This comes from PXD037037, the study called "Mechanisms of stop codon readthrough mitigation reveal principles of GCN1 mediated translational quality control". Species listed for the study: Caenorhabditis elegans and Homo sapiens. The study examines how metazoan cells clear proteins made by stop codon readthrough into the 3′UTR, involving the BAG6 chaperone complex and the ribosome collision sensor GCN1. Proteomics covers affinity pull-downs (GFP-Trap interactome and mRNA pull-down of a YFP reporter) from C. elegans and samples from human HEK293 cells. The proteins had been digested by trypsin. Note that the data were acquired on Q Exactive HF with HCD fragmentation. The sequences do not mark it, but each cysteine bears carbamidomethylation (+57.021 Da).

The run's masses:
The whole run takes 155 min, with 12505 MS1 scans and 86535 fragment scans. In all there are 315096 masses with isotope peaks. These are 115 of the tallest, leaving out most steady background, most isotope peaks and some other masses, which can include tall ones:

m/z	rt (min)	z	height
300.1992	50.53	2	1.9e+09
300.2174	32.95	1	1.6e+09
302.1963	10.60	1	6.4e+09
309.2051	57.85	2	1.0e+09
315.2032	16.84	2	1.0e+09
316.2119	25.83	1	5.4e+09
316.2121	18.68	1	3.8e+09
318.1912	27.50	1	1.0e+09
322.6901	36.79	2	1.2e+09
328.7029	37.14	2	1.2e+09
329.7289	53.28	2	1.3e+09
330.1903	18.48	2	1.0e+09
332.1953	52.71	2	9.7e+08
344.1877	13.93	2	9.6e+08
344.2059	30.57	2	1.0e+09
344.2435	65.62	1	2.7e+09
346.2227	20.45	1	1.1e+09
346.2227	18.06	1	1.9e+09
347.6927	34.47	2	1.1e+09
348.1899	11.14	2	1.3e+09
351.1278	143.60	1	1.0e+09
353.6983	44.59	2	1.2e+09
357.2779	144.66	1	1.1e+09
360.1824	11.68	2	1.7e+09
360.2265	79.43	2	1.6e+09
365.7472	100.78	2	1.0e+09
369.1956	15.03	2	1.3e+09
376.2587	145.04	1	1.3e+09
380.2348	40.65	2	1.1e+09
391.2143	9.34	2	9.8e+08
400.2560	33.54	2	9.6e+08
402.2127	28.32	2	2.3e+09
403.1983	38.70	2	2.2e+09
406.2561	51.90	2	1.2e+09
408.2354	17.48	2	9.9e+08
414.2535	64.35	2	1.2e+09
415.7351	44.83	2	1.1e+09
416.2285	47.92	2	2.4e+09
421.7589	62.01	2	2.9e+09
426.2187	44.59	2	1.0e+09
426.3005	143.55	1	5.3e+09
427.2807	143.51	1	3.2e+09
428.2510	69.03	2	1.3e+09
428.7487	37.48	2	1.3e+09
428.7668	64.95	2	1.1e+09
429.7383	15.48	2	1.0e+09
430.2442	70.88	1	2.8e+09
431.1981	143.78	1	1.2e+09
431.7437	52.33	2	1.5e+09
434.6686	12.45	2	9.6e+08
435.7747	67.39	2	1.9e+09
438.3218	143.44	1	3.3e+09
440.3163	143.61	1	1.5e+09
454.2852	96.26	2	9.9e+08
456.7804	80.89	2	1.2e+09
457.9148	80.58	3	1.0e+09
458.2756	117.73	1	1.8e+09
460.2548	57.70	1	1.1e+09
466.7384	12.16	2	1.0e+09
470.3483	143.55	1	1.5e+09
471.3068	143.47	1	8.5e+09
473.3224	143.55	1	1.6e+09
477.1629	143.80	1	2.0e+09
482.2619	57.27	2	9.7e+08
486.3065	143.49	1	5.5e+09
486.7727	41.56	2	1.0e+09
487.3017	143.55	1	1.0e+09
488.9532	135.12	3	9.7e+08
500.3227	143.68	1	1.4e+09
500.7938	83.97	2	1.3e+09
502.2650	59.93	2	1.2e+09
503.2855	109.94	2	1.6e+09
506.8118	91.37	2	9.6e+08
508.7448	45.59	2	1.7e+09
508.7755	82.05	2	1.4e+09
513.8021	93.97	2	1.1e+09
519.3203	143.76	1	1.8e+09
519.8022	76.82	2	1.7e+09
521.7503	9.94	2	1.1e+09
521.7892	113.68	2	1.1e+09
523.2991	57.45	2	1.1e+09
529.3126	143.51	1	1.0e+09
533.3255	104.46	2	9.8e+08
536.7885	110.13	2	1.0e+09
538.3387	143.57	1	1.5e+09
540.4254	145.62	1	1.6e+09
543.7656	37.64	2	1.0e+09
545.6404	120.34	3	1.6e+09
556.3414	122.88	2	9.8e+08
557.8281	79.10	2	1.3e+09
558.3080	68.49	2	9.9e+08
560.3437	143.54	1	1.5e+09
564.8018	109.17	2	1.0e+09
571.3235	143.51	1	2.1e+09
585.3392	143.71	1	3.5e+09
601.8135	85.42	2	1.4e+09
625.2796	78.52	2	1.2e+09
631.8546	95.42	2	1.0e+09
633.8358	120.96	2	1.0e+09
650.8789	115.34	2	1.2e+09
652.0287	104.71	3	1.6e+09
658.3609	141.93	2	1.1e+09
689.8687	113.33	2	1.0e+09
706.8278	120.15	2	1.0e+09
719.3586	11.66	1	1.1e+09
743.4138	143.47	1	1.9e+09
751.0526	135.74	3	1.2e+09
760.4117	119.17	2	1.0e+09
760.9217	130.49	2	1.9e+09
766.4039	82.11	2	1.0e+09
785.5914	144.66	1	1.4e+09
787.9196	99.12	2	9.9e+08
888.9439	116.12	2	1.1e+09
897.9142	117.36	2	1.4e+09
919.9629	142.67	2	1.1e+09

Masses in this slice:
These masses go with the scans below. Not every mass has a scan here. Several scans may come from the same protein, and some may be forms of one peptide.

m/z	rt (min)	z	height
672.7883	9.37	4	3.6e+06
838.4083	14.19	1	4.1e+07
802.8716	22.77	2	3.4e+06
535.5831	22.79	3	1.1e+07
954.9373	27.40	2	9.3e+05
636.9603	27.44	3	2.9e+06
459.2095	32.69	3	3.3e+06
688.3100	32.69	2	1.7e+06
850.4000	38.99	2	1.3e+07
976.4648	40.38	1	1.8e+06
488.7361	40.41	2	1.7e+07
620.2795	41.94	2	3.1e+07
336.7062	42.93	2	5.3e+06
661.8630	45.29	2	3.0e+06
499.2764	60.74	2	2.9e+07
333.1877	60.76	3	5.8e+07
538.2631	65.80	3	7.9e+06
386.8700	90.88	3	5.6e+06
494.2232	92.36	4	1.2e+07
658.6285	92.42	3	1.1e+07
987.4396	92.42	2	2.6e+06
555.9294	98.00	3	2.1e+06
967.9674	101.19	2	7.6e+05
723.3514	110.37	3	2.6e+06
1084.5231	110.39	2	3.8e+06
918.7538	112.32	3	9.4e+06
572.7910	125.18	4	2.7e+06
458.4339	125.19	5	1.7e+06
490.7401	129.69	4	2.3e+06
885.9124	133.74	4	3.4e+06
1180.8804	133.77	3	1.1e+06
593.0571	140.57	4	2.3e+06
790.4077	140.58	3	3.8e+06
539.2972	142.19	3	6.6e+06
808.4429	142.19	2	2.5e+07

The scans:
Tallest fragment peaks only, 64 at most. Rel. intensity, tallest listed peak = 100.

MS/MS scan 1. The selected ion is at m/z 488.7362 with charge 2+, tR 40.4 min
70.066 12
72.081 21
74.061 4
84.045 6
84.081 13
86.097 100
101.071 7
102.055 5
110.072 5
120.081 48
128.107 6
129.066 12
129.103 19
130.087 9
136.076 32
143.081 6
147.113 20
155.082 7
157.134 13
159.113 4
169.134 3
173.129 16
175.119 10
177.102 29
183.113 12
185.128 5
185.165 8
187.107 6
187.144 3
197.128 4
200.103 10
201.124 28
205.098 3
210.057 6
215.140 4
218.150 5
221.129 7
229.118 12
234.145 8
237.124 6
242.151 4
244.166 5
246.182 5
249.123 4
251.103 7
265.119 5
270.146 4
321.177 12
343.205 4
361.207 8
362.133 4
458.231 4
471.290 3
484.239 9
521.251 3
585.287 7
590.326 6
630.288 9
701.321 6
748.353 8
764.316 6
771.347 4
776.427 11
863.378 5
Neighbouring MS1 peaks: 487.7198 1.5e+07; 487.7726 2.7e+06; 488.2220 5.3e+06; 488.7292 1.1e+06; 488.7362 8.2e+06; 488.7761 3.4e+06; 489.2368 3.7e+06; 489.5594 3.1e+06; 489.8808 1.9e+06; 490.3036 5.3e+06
Proposed sequence: LDYTYSSK - very high
Peak annotations:
* 74.061 = imm. T
* 84.081 = imm. K-NH3
* 86.097 = imm. L/I
* 129.103 = y1-H2O
* 130.087 = y1-NH3
* 136.076 = imm. Y
* 147.113 = y1
* 201.124 = a2
* 229.118 = b2
* 234.145 = y2
* 321.177 = y3
* 484.239 = y4
* 585.287 = y5
* 748.353 = y6
* 863.378 = y7

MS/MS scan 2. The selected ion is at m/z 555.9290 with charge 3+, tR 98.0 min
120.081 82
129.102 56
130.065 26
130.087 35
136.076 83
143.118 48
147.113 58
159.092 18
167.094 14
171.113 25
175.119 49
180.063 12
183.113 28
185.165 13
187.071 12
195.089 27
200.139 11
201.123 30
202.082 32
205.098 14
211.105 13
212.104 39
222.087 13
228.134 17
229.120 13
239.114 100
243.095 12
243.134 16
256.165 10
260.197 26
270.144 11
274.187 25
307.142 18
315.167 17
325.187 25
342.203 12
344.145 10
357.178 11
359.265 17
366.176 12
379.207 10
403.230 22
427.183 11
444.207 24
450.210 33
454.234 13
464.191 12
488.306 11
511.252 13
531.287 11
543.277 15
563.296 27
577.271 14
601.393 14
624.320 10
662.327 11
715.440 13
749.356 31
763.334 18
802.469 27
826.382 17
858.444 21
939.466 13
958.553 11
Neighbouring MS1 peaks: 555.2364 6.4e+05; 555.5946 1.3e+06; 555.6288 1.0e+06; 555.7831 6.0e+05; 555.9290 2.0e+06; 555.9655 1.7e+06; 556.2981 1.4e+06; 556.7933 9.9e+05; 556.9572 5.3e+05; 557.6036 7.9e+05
Proposed sequence: EVDNWYGGNNLEVR at M+1 - moderate
Peak annotations:
* 136.076 = imm. Y
* 159.092 = imm. W
* 175.119 = y1
* 201.123 = a2
* 211.105 = b2-H2O
* 229.120 = b2
* 274.187 = y2
* 344.145 = b3
* 403.230 = y3
* 511.252 = y9²⁺
* 858.444 = y8

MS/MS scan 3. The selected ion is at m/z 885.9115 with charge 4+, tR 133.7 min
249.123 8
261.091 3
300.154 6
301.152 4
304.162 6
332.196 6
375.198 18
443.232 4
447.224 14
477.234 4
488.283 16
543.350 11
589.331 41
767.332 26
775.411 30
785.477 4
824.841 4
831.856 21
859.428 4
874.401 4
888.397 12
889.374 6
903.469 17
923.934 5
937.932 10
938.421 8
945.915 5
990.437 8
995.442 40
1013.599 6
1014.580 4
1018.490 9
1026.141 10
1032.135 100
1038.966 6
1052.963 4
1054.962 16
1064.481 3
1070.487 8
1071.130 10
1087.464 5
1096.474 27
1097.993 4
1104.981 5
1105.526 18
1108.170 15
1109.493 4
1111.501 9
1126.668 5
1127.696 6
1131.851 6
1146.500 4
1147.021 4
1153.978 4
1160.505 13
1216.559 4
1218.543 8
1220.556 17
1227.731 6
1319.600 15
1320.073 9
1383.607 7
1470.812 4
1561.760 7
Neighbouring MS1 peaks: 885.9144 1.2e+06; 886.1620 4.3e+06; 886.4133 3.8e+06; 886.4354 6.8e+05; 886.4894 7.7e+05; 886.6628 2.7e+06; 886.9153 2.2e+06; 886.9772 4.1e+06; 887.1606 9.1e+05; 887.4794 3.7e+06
Proposed sequence: FALDPGGSSYDRERESPDEIVDSDQWTLAER - very high
Peak annotations:
* 300.154 = int. ALD
* 304.162 = y2
* 332.196 = b3
* 375.198 = y3
* 443.232 = y7-H2O²⁺
* 447.224 = b4
* 488.283 = y4
* 589.331 = y5
* 775.411 = y6
* 903.469 = y7
* 923.934 = b17-H2O²⁺
* 990.437 = b18²⁺
* 995.442 = b10
* 1018.490 = y8
* 1032.135 = y27³⁺
* 1054.962 = b19²⁺
* 1070.487 = y28³⁺
* 1105.526 = y9
* 1108.170 = y29³⁺
* 1111.501 = b20²⁺
* 1131.851 = y30³⁺
* 1218.543 = b22²⁺
* 1220.556 = y10
* 1383.607 = b25²⁺
* 1561.760 = y13
Further peaks fit a co-eluting peptide: SNVNQTLEVELPTVVK, 2+, precursor 885.49. Ions: b3 301.152, y5 543.350, y7 785.477, y10 1126.668

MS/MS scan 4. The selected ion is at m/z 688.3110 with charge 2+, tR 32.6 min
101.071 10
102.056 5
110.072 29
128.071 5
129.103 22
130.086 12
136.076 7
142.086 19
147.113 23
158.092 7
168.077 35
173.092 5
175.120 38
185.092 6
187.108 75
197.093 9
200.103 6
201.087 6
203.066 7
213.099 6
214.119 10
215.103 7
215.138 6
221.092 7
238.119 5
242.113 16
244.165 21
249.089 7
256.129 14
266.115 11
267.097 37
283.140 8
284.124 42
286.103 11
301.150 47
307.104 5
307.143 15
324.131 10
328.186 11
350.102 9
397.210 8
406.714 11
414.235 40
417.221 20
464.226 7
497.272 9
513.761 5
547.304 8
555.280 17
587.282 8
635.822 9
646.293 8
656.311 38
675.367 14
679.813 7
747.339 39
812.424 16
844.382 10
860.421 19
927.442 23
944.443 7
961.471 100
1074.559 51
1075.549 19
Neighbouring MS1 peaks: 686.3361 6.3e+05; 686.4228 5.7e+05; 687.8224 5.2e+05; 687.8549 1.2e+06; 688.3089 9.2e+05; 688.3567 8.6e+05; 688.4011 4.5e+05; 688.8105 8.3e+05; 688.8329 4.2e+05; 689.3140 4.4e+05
Proposed sequence: SDM[Oxidation]VDHQQLMR - very high
Peak annotations:
* 101.071 = imm. Q
* 110.072 = imm. H
* 158.092 = y1-NH3
* 175.120 = y1
* 203.066 = b2
* 286.103 = b3-CH4SO
* 350.102 = b3
* 406.714 = y6²⁺
* 464.226 = y7²⁺
* 513.761 = y8²⁺
* 547.304 = y4
* 555.280 = y9-CH4SO²⁺
* 587.282 = y9²⁺
* 656.311 = precursor-CH4SO²⁺
* 675.367 = y5
* 812.424 = y6
* 927.442 = y7

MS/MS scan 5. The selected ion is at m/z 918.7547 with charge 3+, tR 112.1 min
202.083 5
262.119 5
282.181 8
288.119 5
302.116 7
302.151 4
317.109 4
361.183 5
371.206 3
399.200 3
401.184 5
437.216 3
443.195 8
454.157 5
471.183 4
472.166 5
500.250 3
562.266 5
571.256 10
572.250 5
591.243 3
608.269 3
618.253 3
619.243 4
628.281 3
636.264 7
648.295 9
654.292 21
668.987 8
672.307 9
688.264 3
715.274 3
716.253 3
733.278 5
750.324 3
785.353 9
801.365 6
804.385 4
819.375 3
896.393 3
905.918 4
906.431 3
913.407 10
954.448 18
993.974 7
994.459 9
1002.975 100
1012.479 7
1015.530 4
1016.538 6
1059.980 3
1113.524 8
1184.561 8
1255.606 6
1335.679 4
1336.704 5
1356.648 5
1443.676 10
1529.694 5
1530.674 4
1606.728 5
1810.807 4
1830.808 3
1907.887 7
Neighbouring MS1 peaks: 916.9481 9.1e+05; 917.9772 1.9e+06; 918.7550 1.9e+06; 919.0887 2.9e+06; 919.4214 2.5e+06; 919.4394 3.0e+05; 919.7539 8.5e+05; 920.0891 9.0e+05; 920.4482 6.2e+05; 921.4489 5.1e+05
Proposed sequence: TADSNFNPPGFYSTAATVQHSAEADR - very high
Peak annotations:
* 202.083 = int. SN
* 262.119 = int. NF
* 288.119 = b3
* 302.151 = int. PGF
* 317.109 = int. DSN
* 361.183 = y3
* 399.200 = int. PPGF
* 471.183 = b5-H2O
* 472.166 = b5-NH3
* 562.266 = int. PPGFY
* 608.269 = a6
* 618.253 = b6-H2O
* 619.243 = b6-NH3
* 636.264 = b6
* 648.295 = y6
* 733.278 = b7-NH3
* 785.353 = y7
* 896.393 = y8-NH3
* 905.918 = y17²⁺
* 913.407 = y8
* 954.448 = y18²⁺
* 993.974 = y19-H2O²⁺
* 994.459 = y9-H2O
* 1002.975 = y19²⁺
* 1012.479 = y9
* 1059.980 = y20²⁺
* 1113.524 = y10
* 1184.561 = y11
* 1255.606 = y12
* 1356.648 = y13
* 1443.676 = y14
* 1606.728 = y15
* 1810.807 = y17
* 1907.887 = y18

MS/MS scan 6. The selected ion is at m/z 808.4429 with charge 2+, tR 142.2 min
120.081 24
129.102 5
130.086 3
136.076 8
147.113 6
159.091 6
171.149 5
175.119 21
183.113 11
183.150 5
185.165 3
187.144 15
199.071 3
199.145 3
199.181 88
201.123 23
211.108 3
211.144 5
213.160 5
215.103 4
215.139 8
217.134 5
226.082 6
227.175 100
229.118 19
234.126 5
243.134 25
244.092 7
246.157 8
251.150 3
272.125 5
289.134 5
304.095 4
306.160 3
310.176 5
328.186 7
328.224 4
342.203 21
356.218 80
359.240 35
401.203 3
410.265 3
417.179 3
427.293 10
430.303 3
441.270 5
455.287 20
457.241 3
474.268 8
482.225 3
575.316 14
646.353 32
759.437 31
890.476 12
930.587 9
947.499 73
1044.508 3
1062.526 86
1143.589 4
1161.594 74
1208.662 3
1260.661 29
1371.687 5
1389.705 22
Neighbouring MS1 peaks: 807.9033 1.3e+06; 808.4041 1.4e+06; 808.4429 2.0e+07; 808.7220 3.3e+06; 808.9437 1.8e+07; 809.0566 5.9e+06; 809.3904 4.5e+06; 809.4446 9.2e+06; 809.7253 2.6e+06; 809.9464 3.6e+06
Proposed sequence: LLEVVDGMLATDIAR - very high
Peak annotations:
* 171.149 = int. VV-CO
* 175.119 = y1
* 199.145 = int. VV
* 199.181 = a2
* 201.123 = int. EV-CO
* 211.108 = int. EV-H2O
* 215.103 = int. VD
* 215.139 = int. LE-CO
* 227.175 = b2
* 229.118 = int. EV
* 243.134 = int. LE
* 246.157 = y2
* 272.125 = int. VDG
* 304.095 = int. DGM
* 310.176 = int. EVV-H2O
* 328.186 = int. EVV
* 328.224 = a3
* 342.203 = int. LEV
* 356.218 = b3
* 359.240 = y3
* 401.203 = int. LATD
* 417.179 = int. DGML
* 427.293 = a4
* 441.270 = int. LEVV
* 455.287 = b4
* 457.241 = y4-NH3
* 474.268 = y4
* 575.316 = y5
* 646.353 = y6
* 759.437 = y7
* 890.476 = y8
* 947.499 = y9
* 1044.508 = y10-H2O
* 1062.526 = y10
* 1143.589 = y11-H2O
* 1161.594 = y11
* 1260.661 = y12
* 1371.687 = y13-H2O
* 1389.705 = y13

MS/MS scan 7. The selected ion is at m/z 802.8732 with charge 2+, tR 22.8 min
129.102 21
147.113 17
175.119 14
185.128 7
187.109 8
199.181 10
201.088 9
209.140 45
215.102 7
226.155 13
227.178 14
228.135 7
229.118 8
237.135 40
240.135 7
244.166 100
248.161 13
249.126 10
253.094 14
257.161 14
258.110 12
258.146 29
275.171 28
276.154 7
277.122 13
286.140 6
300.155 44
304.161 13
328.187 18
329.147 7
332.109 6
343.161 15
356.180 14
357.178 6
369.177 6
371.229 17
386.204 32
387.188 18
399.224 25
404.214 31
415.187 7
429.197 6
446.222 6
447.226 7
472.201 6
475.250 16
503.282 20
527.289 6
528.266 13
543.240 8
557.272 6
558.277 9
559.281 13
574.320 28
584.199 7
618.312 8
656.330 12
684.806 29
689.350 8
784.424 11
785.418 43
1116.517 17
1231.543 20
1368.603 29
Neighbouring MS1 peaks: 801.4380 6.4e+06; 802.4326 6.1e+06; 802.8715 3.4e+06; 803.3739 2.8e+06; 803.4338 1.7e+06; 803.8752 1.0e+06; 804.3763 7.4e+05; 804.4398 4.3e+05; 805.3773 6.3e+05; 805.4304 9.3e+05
Proposed sequence: HVHDSEDGPVVEER - high
Peak annotations:
* 175.119 = y1
* 209.140 = a2
* 237.135 = b2
* 304.161 = y2
* 328.187 = int. VVE
* 332.109 = int. DSE
* 356.180 = b3-H2O
* 369.177 = int. DGPV
* 684.806 = y12²⁺
* 785.418 = y7
* 1116.517 = y10
* 1231.543 = y11
* 1368.603 = y12

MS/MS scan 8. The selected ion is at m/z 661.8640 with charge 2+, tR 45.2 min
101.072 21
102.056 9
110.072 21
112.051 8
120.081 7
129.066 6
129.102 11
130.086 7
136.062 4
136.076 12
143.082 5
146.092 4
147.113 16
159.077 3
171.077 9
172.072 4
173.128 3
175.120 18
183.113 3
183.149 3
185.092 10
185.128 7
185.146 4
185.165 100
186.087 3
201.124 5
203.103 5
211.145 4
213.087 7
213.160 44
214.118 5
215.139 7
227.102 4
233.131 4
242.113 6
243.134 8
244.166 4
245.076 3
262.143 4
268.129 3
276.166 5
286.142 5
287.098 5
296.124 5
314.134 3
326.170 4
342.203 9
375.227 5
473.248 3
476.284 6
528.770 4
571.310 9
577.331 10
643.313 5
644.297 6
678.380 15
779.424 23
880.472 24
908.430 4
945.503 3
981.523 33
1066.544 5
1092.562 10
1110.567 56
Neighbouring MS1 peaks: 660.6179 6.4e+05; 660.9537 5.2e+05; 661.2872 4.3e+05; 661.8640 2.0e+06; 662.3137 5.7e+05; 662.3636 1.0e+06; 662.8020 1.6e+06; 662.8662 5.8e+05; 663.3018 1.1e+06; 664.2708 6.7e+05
Proposed sequence: VIETTTTTTVTR - very high
Peak annotations:
* 102.056 = imm. E
* 173.128 = int. TV-CO
* 175.120 = y1
* 183.113 = int. TV-H2O
* 185.092 = int. TT-H2O
* 185.165 = a2
* 201.124 = int. TV
* 203.103 = int. TT
* 213.160 = b2
* 215.139 = int. IE-CO
* 243.134 = int. IE
* 276.166 = y2
* 342.203 = b3
* 476.284 = y4
* 577.331 = y5
* 678.380 = y6
* 779.424 = y7
* 880.472 = y8
* 981.523 = y9
* 1092.562 = y10-H2O
* 1110.567 = y10

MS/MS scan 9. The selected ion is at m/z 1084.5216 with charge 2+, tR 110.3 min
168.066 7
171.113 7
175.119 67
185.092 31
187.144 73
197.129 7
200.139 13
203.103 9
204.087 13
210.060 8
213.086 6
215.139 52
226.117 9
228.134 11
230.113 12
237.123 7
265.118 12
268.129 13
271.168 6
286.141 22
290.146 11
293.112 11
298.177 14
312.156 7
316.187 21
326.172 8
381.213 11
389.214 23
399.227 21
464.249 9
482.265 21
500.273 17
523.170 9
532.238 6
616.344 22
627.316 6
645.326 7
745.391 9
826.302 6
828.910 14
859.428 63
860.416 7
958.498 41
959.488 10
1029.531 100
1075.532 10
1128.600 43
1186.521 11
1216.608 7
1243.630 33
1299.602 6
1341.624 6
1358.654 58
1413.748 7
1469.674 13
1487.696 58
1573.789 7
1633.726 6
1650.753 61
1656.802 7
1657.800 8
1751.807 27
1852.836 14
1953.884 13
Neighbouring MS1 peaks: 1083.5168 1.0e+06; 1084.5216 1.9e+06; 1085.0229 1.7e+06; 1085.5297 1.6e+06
Proposed sequence: TITTTYEDDVAVNENIVDR - very high
Peak annotations:
* 171.113 = int. VA
* 175.119 = y1
* 185.092 = int. TT-H2O
* 187.144 = a2
* 197.129 = b2-H2O
* 200.139 = int. NI-CO
* 203.103 = int. TT
* 215.139 = b2
* 228.134 = int. NI
* 237.123 = int. TY-CO
* 265.118 = int. TY
* 286.141 = int. DVA
* 290.146 = y2
* 293.112 = int. YE
* 298.177 = b3-H2O
* 316.187 = b3
* 389.214 = y3
* 399.227 = b4-H2O
* 500.273 = b5-H2O
* 523.170 = int. YEDD
* 616.344 = y5
* 745.391 = y6
* 859.428 = y7
* 958.498 = y8
* 1029.531 = y9
* 1128.600 = y10
* 1243.630 = y11
* 1341.624 = y12-NH3
* 1358.654 = y12
* 1469.674 = y13-H2O
* 1487.696 = y13
* 1633.726 = y14-NH3
* 1650.753 = y14
* 1751.807 = y15
* 1852.836 = y16
* 1953.884 = y17

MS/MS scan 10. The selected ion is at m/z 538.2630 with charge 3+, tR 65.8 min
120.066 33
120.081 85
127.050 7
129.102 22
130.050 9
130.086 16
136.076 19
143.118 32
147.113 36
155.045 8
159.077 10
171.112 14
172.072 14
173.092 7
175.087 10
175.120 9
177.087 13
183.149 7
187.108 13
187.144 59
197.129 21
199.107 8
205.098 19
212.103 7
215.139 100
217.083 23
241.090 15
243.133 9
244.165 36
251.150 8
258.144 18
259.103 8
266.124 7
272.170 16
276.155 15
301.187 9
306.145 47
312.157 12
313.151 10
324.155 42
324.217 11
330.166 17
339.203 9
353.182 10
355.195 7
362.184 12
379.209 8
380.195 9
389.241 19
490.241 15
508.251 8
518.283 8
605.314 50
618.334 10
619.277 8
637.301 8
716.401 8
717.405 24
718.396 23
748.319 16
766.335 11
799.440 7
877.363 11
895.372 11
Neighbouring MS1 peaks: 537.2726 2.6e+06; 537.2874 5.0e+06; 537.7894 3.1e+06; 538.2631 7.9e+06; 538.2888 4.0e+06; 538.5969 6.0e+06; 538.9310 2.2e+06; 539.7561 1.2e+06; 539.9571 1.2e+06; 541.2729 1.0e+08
Proposed sequence: EIHQEEEISELEK - very high
Peak annotations:
* 129.102 = y1-H2O
* 130.086 = y1-NH3
* 147.113 = y1
* 215.139 = a2
* 243.133 = b2
* 258.144 = y2-H2O
* 276.155 = y2
* 312.157 = int. EIS-H2O
* 330.166 = int. EIS
* 362.184 = b3-H2O
* 379.209 = int. IHQ
* 380.195 = b3
* 389.241 = y3
* 490.241 = b4-H2O
* 508.251 = b4
* 518.283 = y4
* 605.314 = y5
* 619.277 = b5-H2O
* 637.301 = b5
* 718.396 = y6
* 748.319 = b6-H2O
* 766.335 = b6
* 877.363 = b7-H2O
* 895.372 = b7

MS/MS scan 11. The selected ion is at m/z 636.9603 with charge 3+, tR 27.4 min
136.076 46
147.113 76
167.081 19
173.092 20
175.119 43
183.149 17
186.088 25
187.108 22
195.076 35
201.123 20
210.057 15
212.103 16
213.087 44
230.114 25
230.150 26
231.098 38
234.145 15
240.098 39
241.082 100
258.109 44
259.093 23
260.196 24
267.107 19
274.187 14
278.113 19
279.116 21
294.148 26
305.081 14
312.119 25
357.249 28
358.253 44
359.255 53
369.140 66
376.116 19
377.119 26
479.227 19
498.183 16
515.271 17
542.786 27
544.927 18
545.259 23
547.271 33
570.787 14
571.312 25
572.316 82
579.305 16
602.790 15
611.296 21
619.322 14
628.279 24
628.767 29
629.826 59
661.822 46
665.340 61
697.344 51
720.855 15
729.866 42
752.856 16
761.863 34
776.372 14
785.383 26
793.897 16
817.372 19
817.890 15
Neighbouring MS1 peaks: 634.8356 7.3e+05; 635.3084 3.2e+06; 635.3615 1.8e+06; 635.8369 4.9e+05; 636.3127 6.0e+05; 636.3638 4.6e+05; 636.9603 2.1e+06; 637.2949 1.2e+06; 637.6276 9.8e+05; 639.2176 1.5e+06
Proposed sequence: EEQEATQTDRIEGQM[Oxidation]K - very high
Peak annotations:
* 147.113 = y1
* 230.150 = y2-CH4SO
* 231.098 = a2
* 241.082 = b2-H2O
* 259.093 = b2
* 294.148 = y2
* 369.140 = b3-H2O
* 479.227 = y4
* 498.183 = b4-H2O
* 515.271 = y9-CH4SO²⁺
* 547.271 = y9²⁺
* 602.790 = y10-NH3²⁺
* 611.296 = y10²⁺
* 629.826 = y11-CH4SO²⁺
* 661.822 = y11²⁺
* 665.340 = y12-CH4SO²⁺
* 697.344 = y12²⁺
* 729.866 = y13-CH4SO²⁺
* 752.856 = y13-H2O²⁺
* 761.863 = y13²⁺
* 817.372 = y14-NH3²⁺

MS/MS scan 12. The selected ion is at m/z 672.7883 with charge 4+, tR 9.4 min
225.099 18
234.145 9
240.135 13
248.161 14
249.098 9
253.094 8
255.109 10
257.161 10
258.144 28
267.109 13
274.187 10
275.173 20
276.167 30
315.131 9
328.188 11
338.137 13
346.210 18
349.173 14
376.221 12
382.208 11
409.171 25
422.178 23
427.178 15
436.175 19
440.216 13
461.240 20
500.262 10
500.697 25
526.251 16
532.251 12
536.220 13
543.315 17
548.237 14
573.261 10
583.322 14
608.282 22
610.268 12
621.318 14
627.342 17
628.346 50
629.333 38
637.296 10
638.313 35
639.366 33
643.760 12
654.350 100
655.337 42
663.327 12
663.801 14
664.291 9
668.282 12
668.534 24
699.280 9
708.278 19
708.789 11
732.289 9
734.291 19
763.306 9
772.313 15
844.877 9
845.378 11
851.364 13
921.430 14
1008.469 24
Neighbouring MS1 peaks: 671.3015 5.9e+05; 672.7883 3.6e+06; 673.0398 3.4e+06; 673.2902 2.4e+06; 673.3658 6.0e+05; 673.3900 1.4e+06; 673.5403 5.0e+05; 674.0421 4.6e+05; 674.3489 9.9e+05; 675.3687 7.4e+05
Proposed sequence: HSQHEDHEASGAEQHSGQDSGTTQK - very high
Peak annotations:
* 225.099 = b2
* 257.161 = y2-H2O
* 258.144 = y2-NH3
* 275.173 = y2
* 376.221 = y3
* 427.178 = b7-H2O²⁺
* 436.175 = b7²⁺
* 500.697 = b8²⁺
* 536.220 = b9²⁺
* 573.261 = y11²⁺
* 621.318 = y6
* 637.296 = y12²⁺
* 643.760 = b12²⁺
* 668.282 = precursor-H2O⁴⁺
* 668.534 = precursor-NH3⁴⁺
* 699.280 = b13-H2O²⁺
* 708.278 = b13²⁺
* 734.291 = b6
* 763.306 = b14-H2O²⁺
* 772.313 = b14²⁺
* 844.877 = y17²⁺
* 845.378 = y17²⁺+i
* 921.430 = y9
* 1008.469 = y10

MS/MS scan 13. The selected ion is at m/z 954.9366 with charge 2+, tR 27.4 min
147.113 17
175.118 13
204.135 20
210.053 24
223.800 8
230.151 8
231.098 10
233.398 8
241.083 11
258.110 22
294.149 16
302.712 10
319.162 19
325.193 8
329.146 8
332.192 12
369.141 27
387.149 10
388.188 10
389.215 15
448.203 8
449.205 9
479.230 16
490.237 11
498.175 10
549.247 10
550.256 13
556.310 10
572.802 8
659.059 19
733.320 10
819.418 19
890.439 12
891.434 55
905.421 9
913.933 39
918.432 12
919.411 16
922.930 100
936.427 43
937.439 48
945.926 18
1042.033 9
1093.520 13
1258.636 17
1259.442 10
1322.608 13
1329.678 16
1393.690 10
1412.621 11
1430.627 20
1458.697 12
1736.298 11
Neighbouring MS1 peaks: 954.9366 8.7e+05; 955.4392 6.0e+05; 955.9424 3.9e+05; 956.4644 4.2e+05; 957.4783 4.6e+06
Same neutral mass as scan 11, at another charge and at about the same time. The peaks in common include that scan's y1, y2 and y4.
Proposed sequence: EEQEATQTDRIEGQM[Oxidation]K - high
Peak annotations:
* 147.113 = y1
* 230.151 = y2-CH4SO
* 231.098 = a2
* 241.083 = b2-H2O
* 294.149 = y2
* 329.146 = int. QEA
* 369.141 = b3-H2O
* 387.149 = b3
* 479.230 = y4
* 498.175 = b4-H2O
* 922.930 = precursor-CH4SO²⁺
* 945.926 = precursor-H2O²⁺
* 1093.520 = y9
* 1258.636 = y11-CH4SO
* 1329.678 = y12-CH4SO
* 1393.690 = y12
* 1412.621 = b12-H2O
* 1430.627 = b12

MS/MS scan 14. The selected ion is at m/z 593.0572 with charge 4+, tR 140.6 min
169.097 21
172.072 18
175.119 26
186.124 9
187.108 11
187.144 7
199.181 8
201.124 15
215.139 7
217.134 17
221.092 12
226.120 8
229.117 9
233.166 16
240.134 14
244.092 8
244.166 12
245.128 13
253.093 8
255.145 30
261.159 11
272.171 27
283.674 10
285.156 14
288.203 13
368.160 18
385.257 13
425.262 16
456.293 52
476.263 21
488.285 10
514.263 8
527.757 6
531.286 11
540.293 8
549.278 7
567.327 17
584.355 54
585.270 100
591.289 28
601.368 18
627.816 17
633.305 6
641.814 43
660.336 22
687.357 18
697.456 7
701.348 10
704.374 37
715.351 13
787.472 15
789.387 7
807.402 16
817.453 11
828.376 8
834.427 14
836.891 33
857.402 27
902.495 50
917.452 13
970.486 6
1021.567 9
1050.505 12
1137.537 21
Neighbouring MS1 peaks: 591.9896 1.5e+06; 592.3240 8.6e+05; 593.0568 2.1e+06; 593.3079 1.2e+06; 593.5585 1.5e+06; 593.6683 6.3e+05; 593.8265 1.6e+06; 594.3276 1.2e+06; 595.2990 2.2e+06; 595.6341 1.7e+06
Proposed sequence: RLFQDEQHDLFQDLQALPR - very high
Peak annotations:
* 175.119 = y1
* 201.124 = int. DL-CO
* 229.117 = int. DL
* 233.166 = int. LF-CO
* 244.092 = int. QD
* 253.093 = int. HD
* 255.145 = y2-NH3
* 261.159 = int. LF
* 272.171 = y2
* 385.257 = y3
* 456.293 = y4
* 527.757 = b8²⁺
* 567.327 = y5-NH3
* 584.355 = y5
* 585.270 = b9²⁺
* 633.305 = b10-NH3²⁺
* 641.814 = b10²⁺
* 715.351 = b11²⁺
* 789.387 = b6
* 828.376 = b13-NH3²⁺
* 836.891 = b13²⁺
* 917.452 = b7
* 1050.505 = y17²⁺

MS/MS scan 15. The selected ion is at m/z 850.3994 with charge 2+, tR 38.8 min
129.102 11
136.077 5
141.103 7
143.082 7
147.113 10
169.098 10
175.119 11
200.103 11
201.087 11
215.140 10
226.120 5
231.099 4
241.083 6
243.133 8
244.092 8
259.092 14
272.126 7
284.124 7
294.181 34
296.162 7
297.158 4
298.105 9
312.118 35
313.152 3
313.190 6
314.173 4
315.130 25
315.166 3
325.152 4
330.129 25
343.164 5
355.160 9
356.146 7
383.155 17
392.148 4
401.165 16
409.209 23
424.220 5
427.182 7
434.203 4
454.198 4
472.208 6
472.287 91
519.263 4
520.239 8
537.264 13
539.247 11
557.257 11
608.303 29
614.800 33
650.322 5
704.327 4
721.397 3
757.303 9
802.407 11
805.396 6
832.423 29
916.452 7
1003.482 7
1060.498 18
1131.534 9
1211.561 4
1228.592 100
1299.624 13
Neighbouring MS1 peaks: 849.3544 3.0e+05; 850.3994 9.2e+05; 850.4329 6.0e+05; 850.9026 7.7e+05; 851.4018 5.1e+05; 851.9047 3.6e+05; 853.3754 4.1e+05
Proposed sequence: EEAAAPAGSNGSADPTVR - very high
Peak annotations:
* 141.103 = int. AP-CO
* 143.082 = int. AA
* 169.098 = int. AP
* 175.119 = y1
* 201.087 = int. EA
* 226.120 = int. PAG
* 231.099 = a2
* 241.083 = b2-H2O
* 259.092 = b2
* 272.126 = int. EAA
* 284.124 = int. ADP
* 297.158 = int. APAG
* 312.118 = b3-H2O
* 313.152 = int. PAGS
* 330.129 = b3
* 343.164 = int. EAAA
* 383.155 = b4-H2O
* 401.165 = b4
* 454.198 = b5-H2O
* 472.208 = b5
* 472.287 = y4
* 614.800 = y13²⁺
* 650.322 = y14²⁺
* 802.407 = y8
* 916.452 = y9
* 1003.482 = y10
* 1060.498 = y11
* 1131.534 = y12
* 1211.561 = y13-NH3
* 1228.592 = y13
* 1299.624 = y14

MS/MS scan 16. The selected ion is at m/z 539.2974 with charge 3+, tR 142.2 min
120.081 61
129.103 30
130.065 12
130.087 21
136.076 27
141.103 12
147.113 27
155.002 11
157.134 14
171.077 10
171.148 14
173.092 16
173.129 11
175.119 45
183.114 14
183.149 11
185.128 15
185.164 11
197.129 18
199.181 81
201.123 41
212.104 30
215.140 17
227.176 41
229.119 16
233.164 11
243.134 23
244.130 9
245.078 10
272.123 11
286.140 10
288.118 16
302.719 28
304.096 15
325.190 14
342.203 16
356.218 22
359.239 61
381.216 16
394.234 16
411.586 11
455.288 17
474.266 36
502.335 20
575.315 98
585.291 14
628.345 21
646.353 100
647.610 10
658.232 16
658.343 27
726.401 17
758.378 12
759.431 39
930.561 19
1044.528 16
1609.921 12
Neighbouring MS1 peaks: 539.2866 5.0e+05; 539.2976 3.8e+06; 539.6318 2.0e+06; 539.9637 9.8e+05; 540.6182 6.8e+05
The same neutral mass as scan 6, in a different charge state and at about the same time. The peaks in common include that scan's b3, b4, y1, y3, y4, y5, y6 and y7.
Proposed sequence: LLEVVDGMLATDIAR - very high
Peak annotations:
* 157.134 = int. LA-CO
* 173.092 = int. AT
* 175.119 = y1
* 185.128 = int. LA
* 199.181 = a2
* 201.123 = int. EV-CO
* 215.140 = int. LE-CO
* 227.176 = b2
* 229.119 = int. EV
* 243.134 = int. LE
* 272.123 = int. VDG
* 288.118 = int. ATD
* 304.096 = int. DGM
* 342.203 = int. LEV
* 356.218 = b3
* 359.239 = y3
* 455.288 = b4
* 474.266 = y4
* 575.315 = y5
* 628.345 = y6-H2O
* 646.353 = y6
* 726.401 = b7
* 759.431 = y7
* 1044.528 = y10-H2O

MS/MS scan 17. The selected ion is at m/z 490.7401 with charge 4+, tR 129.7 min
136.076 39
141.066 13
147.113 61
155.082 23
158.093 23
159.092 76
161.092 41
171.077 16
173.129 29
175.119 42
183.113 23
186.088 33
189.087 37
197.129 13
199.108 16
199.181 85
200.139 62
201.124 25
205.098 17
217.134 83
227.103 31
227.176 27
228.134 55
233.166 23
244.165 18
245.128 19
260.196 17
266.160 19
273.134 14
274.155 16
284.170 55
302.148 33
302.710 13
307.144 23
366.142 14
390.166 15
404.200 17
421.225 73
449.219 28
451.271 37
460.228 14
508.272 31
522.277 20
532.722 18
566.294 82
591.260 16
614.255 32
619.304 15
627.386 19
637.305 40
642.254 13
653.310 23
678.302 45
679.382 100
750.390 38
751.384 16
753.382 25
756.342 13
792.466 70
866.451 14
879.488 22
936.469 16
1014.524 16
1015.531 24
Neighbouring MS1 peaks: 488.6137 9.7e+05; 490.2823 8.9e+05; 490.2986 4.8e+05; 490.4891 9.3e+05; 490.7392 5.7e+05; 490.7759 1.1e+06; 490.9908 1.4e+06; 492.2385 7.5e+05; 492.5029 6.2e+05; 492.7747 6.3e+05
Proposed sequence: FGPFFGANANWLDTHHK at M+1 - very high
Peak annotations:
* 147.113 = y1
* 159.092 = imm. W
* 205.098 = b2
* 266.160 = y2-H2O
* 274.155 = a3
* 284.170 = y2
* 302.148 = b3
* 404.200 = y3-NH3
* 421.225 = y3
* 449.219 = b4
* 460.228 = y7-NH3²⁺
* 522.277 = y4
* 637.305 = y5
* 653.310 = b6
* 750.390 = y6
* 936.469 = y7

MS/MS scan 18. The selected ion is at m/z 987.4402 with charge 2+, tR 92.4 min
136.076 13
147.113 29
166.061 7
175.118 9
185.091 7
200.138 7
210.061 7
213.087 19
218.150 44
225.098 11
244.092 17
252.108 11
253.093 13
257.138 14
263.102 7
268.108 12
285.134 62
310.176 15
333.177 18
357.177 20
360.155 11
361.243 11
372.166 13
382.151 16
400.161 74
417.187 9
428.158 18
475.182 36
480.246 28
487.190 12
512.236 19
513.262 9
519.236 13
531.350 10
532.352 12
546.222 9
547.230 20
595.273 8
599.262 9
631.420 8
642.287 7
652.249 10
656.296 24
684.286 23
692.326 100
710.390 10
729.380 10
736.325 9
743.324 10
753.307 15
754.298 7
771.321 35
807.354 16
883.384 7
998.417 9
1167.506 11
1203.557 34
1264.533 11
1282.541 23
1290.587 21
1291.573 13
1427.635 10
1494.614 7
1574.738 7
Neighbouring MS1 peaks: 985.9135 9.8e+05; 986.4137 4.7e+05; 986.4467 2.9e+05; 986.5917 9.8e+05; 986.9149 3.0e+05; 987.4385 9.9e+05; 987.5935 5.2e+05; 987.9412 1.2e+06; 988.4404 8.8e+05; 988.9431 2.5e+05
Proposed sequence: FHDFHSPALDDPDFDAK - very high
Peak annotations:
* 147.113 = y1
* 185.091 = int. SP
* 200.138 = y2-H2O
* 213.087 = int. DP
* 218.150 = y2
* 225.098 = int. HS
* 253.093 = int. HD
* 257.138 = a2
* 263.102 = int. DF
* 285.134 = b2
* 333.177 = y3
* 360.155 = int. PDF
* 372.166 = a3
* 382.151 = b3-H2O
* 400.161 = b3
* 475.182 = int. DPDF
* 480.246 = y4
* 487.190 = int. DFHS
* 512.236 = int. PALDD
* 519.236 = a4
* 546.222 = int. PDFDA
* 547.230 = b4
* 595.273 = y5
* 656.296 = a5
* 684.286 = b5
* 692.326 = y6
* 743.324 = a6
* 753.307 = b6-H2O
* 771.321 = b6
* 807.354 = y7
* 1203.557 = y11
* 1264.533 = b11-H2O
* 1282.541 = b11
* 1290.587 = y12
* 1427.635 = y13

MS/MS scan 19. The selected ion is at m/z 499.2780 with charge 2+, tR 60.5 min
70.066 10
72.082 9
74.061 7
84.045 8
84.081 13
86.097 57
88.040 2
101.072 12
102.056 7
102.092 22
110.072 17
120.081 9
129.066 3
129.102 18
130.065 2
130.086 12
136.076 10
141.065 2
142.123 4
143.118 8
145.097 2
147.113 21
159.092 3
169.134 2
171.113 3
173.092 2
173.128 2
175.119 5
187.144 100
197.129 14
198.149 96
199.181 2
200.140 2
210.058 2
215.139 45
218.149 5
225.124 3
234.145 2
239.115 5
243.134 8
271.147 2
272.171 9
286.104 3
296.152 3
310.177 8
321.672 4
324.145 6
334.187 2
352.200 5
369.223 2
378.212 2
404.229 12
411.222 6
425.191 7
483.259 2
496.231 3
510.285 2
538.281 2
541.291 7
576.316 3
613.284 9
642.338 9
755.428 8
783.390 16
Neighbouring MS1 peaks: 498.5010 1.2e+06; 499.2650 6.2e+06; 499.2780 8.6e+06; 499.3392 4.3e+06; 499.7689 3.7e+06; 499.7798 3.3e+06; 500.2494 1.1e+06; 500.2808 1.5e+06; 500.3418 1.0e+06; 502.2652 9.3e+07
Proposed sequence: ELLTHWAK - very high
Peak annotations:
* 74.061 = imm. T
* 84.045 = imm. E-H2O
* 84.081 = imm. K-NH3
* 86.097 = imm. L/I
* 102.056 = a1
* 110.072 = imm. H
* 129.102 = y1-H2O
* 130.086 = y1-NH3
* 147.113 = y1
* 159.092 = imm. W
* 200.140 = y2-H2O
* 215.139 = a2
* 218.149 = y2
* 225.124 = b2-H2O
* 243.134 = b2
* 271.147 = y4²⁺
* 321.672 = y5²⁺
* 334.187 = int. LTH-H2O
* 352.200 = int. LTH
* 378.212 = y6²⁺
* 404.229 = y3
* 425.191 = int. THW
* 496.231 = int. THWA
* 538.281 = int. LTHW
* 541.291 = y4
* 576.316 = b5-H2O
* 642.338 = y5
* 755.428 = y6

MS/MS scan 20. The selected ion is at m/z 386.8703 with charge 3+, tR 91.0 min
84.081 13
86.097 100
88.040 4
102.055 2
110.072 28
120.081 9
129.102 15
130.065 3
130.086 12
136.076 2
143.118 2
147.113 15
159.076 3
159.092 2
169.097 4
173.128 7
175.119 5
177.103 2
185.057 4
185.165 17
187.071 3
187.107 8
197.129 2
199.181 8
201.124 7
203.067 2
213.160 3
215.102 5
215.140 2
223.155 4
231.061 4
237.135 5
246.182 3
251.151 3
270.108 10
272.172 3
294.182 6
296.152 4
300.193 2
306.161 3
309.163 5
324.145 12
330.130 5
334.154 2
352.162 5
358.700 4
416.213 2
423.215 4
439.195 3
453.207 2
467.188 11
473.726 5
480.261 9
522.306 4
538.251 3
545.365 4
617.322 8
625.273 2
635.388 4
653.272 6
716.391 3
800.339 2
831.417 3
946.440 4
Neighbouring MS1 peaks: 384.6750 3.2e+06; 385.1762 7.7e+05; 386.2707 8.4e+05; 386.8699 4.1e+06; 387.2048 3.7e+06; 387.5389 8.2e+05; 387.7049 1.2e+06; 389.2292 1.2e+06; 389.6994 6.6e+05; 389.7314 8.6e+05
Proposed sequence: IVDDVHWFK - very high
Peak annotations:
* 84.081 = imm. K-NH3
* 86.097 = imm. L/I
* 88.040 = imm. D
* 110.072 = imm. H
* 120.081 = imm. F
* 129.102 = y1-H2O
* 130.086 = y1-NH3
* 147.113 = y1
* 159.092 = imm. W
* 185.165 = a2
* 187.107 = int. VD-CO
* 203.067 = int. DD-CO
* 213.160 = b2
* 215.102 = int. VD
* 231.061 = int. DD
* 237.135 = int. VH
* 294.182 = y2
* 296.152 = int. HW-CO
* 300.193 = a3
* 306.161 = int. WF-CO
* 309.163 = y4²⁺
* 324.145 = int. HW
* 330.130 = int. VDD
* 334.154 = int. WF
* 352.162 = int. DVH
* 358.700 = y5²⁺
* 416.213 = y6²⁺
* 423.215 = int. VHW
* 467.188 = int. DDVH
* 473.726 = y7²⁺
* 480.261 = y3
* 617.322 = y4
* 716.391 = y5
* 831.417 = y6
* 946.440 = y7

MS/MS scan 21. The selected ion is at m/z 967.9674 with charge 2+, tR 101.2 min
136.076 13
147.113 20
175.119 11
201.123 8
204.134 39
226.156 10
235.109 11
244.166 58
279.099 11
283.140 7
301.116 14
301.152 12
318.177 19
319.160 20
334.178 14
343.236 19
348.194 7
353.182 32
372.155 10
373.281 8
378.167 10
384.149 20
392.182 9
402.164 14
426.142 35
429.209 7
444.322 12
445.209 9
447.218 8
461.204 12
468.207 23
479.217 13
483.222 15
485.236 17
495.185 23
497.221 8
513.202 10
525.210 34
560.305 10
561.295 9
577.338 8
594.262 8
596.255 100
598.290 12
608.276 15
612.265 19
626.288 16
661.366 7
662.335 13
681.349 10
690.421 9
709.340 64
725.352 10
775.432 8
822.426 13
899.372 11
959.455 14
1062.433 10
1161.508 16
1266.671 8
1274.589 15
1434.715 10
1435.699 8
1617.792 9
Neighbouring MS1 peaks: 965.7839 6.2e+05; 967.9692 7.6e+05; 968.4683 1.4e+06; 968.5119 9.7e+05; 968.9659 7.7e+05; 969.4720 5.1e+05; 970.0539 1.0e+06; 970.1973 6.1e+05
Proposed sequence: N[Deamidated]GQTVTCHYVLTLENGK - very high
Peak annotations:
* 136.076 = imm. Y
* 147.113 = y1
* 204.134 = y2
* 301.116 = b3
* 301.152 = y3-NH3
* 318.177 = y3
* 384.149 = b4-H2O
* 402.164 = b4
* 429.209 = y4-H2O
* 447.218 = y4
* 483.222 = b5-H2O
* 560.305 = y5
* 709.340 = y12-NH3²⁺
* 899.372 = b8
* 959.455 = precursor-NH3²⁺
* 1062.433 = b9
* 1161.508 = b10
* 1274.589 = b11
* 1434.715 = y12
* 1617.792 = y14-NH3

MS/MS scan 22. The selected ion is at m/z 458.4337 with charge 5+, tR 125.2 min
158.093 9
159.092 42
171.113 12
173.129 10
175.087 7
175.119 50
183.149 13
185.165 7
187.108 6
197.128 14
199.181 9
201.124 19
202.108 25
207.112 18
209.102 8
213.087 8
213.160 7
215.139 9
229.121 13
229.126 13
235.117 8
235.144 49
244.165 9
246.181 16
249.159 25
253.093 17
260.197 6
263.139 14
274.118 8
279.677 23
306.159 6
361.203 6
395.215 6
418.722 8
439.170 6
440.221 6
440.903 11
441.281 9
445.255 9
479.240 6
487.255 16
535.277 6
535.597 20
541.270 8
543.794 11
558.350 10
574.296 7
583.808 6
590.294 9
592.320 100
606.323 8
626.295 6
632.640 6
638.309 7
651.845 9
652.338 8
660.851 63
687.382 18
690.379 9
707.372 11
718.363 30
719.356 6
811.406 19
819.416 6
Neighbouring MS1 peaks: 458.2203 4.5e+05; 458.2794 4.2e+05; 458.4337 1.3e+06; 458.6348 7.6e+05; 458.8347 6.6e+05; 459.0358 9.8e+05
Proposed sequence: VYLGSFWDHPLHYDLNRR - very high
Peak annotations:
* 158.093 = y1-NH3
* 159.092 = imm. W
* 171.113 = int. LG
* 175.119 = y1
* 235.117 = int. HP
* 235.144 = a2
* 253.093 = int. DH
* 263.139 = b2
* 279.677 = y4²⁺
* 395.215 = y9³⁺
* 418.722 = y6²⁺
* 439.170 = int. WDH
* 440.903 = y10³⁺
* 479.240 = y11³⁺
* 487.255 = y7²⁺
* 535.277 = y8-NH3²⁺
* 541.270 = y12³⁺
* 543.794 = y8²⁺
* 558.350 = y4
* 583.808 = y9-NH3²⁺
* 590.294 = y13³⁺
* 592.320 = y9²⁺
* 626.295 = int. PLHYD
* 638.309 = y15³⁺
* 651.845 = y10-H2O²⁺
* 652.338 = y10-NH3²⁺
* 660.851 = y10²⁺
* 718.363 = y11²⁺
* 811.406 = y12²⁺
* 819.416 = y6-NH3

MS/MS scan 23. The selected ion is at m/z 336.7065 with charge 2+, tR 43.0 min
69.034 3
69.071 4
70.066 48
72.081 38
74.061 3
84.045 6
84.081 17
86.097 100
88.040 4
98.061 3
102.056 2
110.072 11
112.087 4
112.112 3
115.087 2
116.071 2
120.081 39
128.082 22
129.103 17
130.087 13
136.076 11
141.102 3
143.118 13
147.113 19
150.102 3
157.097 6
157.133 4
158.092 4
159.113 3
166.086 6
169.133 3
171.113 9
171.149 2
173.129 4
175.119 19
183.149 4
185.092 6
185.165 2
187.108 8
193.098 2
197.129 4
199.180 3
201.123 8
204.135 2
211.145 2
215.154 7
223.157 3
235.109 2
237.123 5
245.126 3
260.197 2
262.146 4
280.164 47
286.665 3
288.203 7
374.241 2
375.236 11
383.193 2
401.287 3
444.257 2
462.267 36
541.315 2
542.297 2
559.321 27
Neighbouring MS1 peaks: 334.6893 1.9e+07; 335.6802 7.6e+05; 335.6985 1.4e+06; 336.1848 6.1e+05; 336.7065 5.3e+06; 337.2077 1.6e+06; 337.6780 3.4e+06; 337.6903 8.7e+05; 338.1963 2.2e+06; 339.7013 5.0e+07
Proposed sequence: not identified

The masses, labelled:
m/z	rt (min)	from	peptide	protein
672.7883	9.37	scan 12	HSQHEDHEASGAEQHSGQDSGTTQK	unc-44
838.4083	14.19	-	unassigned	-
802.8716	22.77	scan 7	HVHDSEDGPVVEER	unc-44
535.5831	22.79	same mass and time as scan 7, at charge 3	HVHDSEDGPVVEER	unc-44
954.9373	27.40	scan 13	EEQEATQTDRIEGQM[Oxidation]K	Receptor-mediated endocytosis 1 isoform II (Q7KFZ3)
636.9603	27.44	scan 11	EEQEATQTDRIEGQM[Oxidation]K	Receptor-mediated endocytosis 1 isoform II (Q7KFZ3)
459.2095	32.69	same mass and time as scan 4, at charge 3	SDM[Oxidation]VDHQQLMR	Receptor-mediated endocytosis 1 isoform II (Q7KFZ3)
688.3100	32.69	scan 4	SDM[Oxidation]VDHQQLMR	Receptor-mediated endocytosis 1 isoform II (Q7KFZ3)
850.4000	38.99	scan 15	EEAAAPAGSNGSADPTVR	Receptor-mediated endocytosis 1 isoform II (Q7KFZ3)
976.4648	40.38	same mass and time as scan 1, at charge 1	LDYTYSSK	perm-3
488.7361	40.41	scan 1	LDYTYSSK	perm-3
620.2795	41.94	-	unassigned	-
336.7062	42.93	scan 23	unassigned	-
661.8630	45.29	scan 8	VIETTTTTTVTR	unc-44
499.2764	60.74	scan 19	ELLTHWAK	C16A3.5
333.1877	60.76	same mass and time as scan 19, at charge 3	ELLTHWAK	C16A3.5
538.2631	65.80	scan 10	EIHQEEEISELEK	Receptor-mediated endocytosis 1 isoform II (Q7KFZ3)
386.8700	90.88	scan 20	IVDDVHWFK	nspg-9
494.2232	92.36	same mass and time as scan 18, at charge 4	FHDFHSPALDDPDFDAK	Receptor-mediated endocytosis 1 isoform II (Q7KFZ3)
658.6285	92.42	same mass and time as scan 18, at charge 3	FHDFHSPALDDPDFDAK	Receptor-mediated endocytosis 1 isoform II (Q7KFZ3)
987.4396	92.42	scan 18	FHDFHSPALDDPDFDAK	Receptor-mediated endocytosis 1 isoform II (Q7KFZ3)
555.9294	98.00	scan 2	EVDNWYGGNNLEVR at M+1 (uncertain)	C16A3.5, if the peptide is right
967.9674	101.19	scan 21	N[Deamidated]GQTVTCHYVLTLENGK	FKBP-2
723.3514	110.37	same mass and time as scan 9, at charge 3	TITTTYEDDVAVNENIVDR	unc-44
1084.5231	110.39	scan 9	TITTTYEDDVAVNENIVDR	unc-44
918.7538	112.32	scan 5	TADSNFNPPGFYSTAATVQHSAEADR	perm-3
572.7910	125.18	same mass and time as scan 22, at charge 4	VYLGSFWDHPLHYDLNRR	Receptor-mediated endocytosis 1 isoform II (Q7KFZ3)
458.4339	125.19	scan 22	VYLGSFWDHPLHYDLNRR	Receptor-mediated endocytosis 1 isoform II (Q7KFZ3)
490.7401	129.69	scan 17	FGPFFGANANWLDTHHK at M+1	nspg-9
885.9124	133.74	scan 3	FALDPGGSSYDRERESPDEIVDSDQWTLAER	C16A3.5
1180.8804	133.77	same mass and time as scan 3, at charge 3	FALDPGGSSYDRERESPDEIVDSDQWTLAER	C16A3.5
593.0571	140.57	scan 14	RLFQDEQHDLFQDLQALPR	Receptor-mediated endocytosis 1 isoform II (Q7KFZ3)
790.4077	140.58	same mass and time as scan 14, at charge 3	RLFQDEQHDLFQDLQALPR	Receptor-mediated endocytosis 1 isoform II (Q7KFZ3)
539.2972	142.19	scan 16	LLEVVDGMLATDIAR	Receptor-mediated endocytosis 1 isoform II (Q7KFZ3)
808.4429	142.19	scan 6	LLEVVDGMLATDIAR	Receptor-mediated endocytosis 1 isoform II (Q7KFZ3)

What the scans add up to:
- Scans 1 and 5: 2 peptides of ER membrane protein complex subunit 4 (perm-3, Q9N4N3). These scans cover residues 8-15 and 19-44 of its 174 residues.
- Scans 3 and 19: 2 peptides of NADH dehydrogenase [ubiquinone] 1 beta subcomplex subunit 9 (C16A3.5, Q18036). These scans cover residues 85-115 and 131-138 of its 163 residues. Scan 2 may belong here too.
- Scans 4, 6, 10, 11, 13, 14, 15, 16, 18 and 22: 8 peptides of Receptor-mediated endocytosis 1 isoform II (Q7KFZ3). These scans cover residues 77-92, 172-184, 322-338, 501-511, 532-567, 658-672 and 680-697 of its 835 residues.
- Scans 7, 8, 9 and 12: 4 peptides of AO13 ankyrin (unc-44, Q17343). These scans cover residues 1682-1714, 1805-1829 and 3665-3676 of its 6994 residues.
- Scans 17 and 20: 2 peptides of DUF19 domain-containing protein (nspg-9, O17954). These scans cover residues 224-249 of its 272 residues.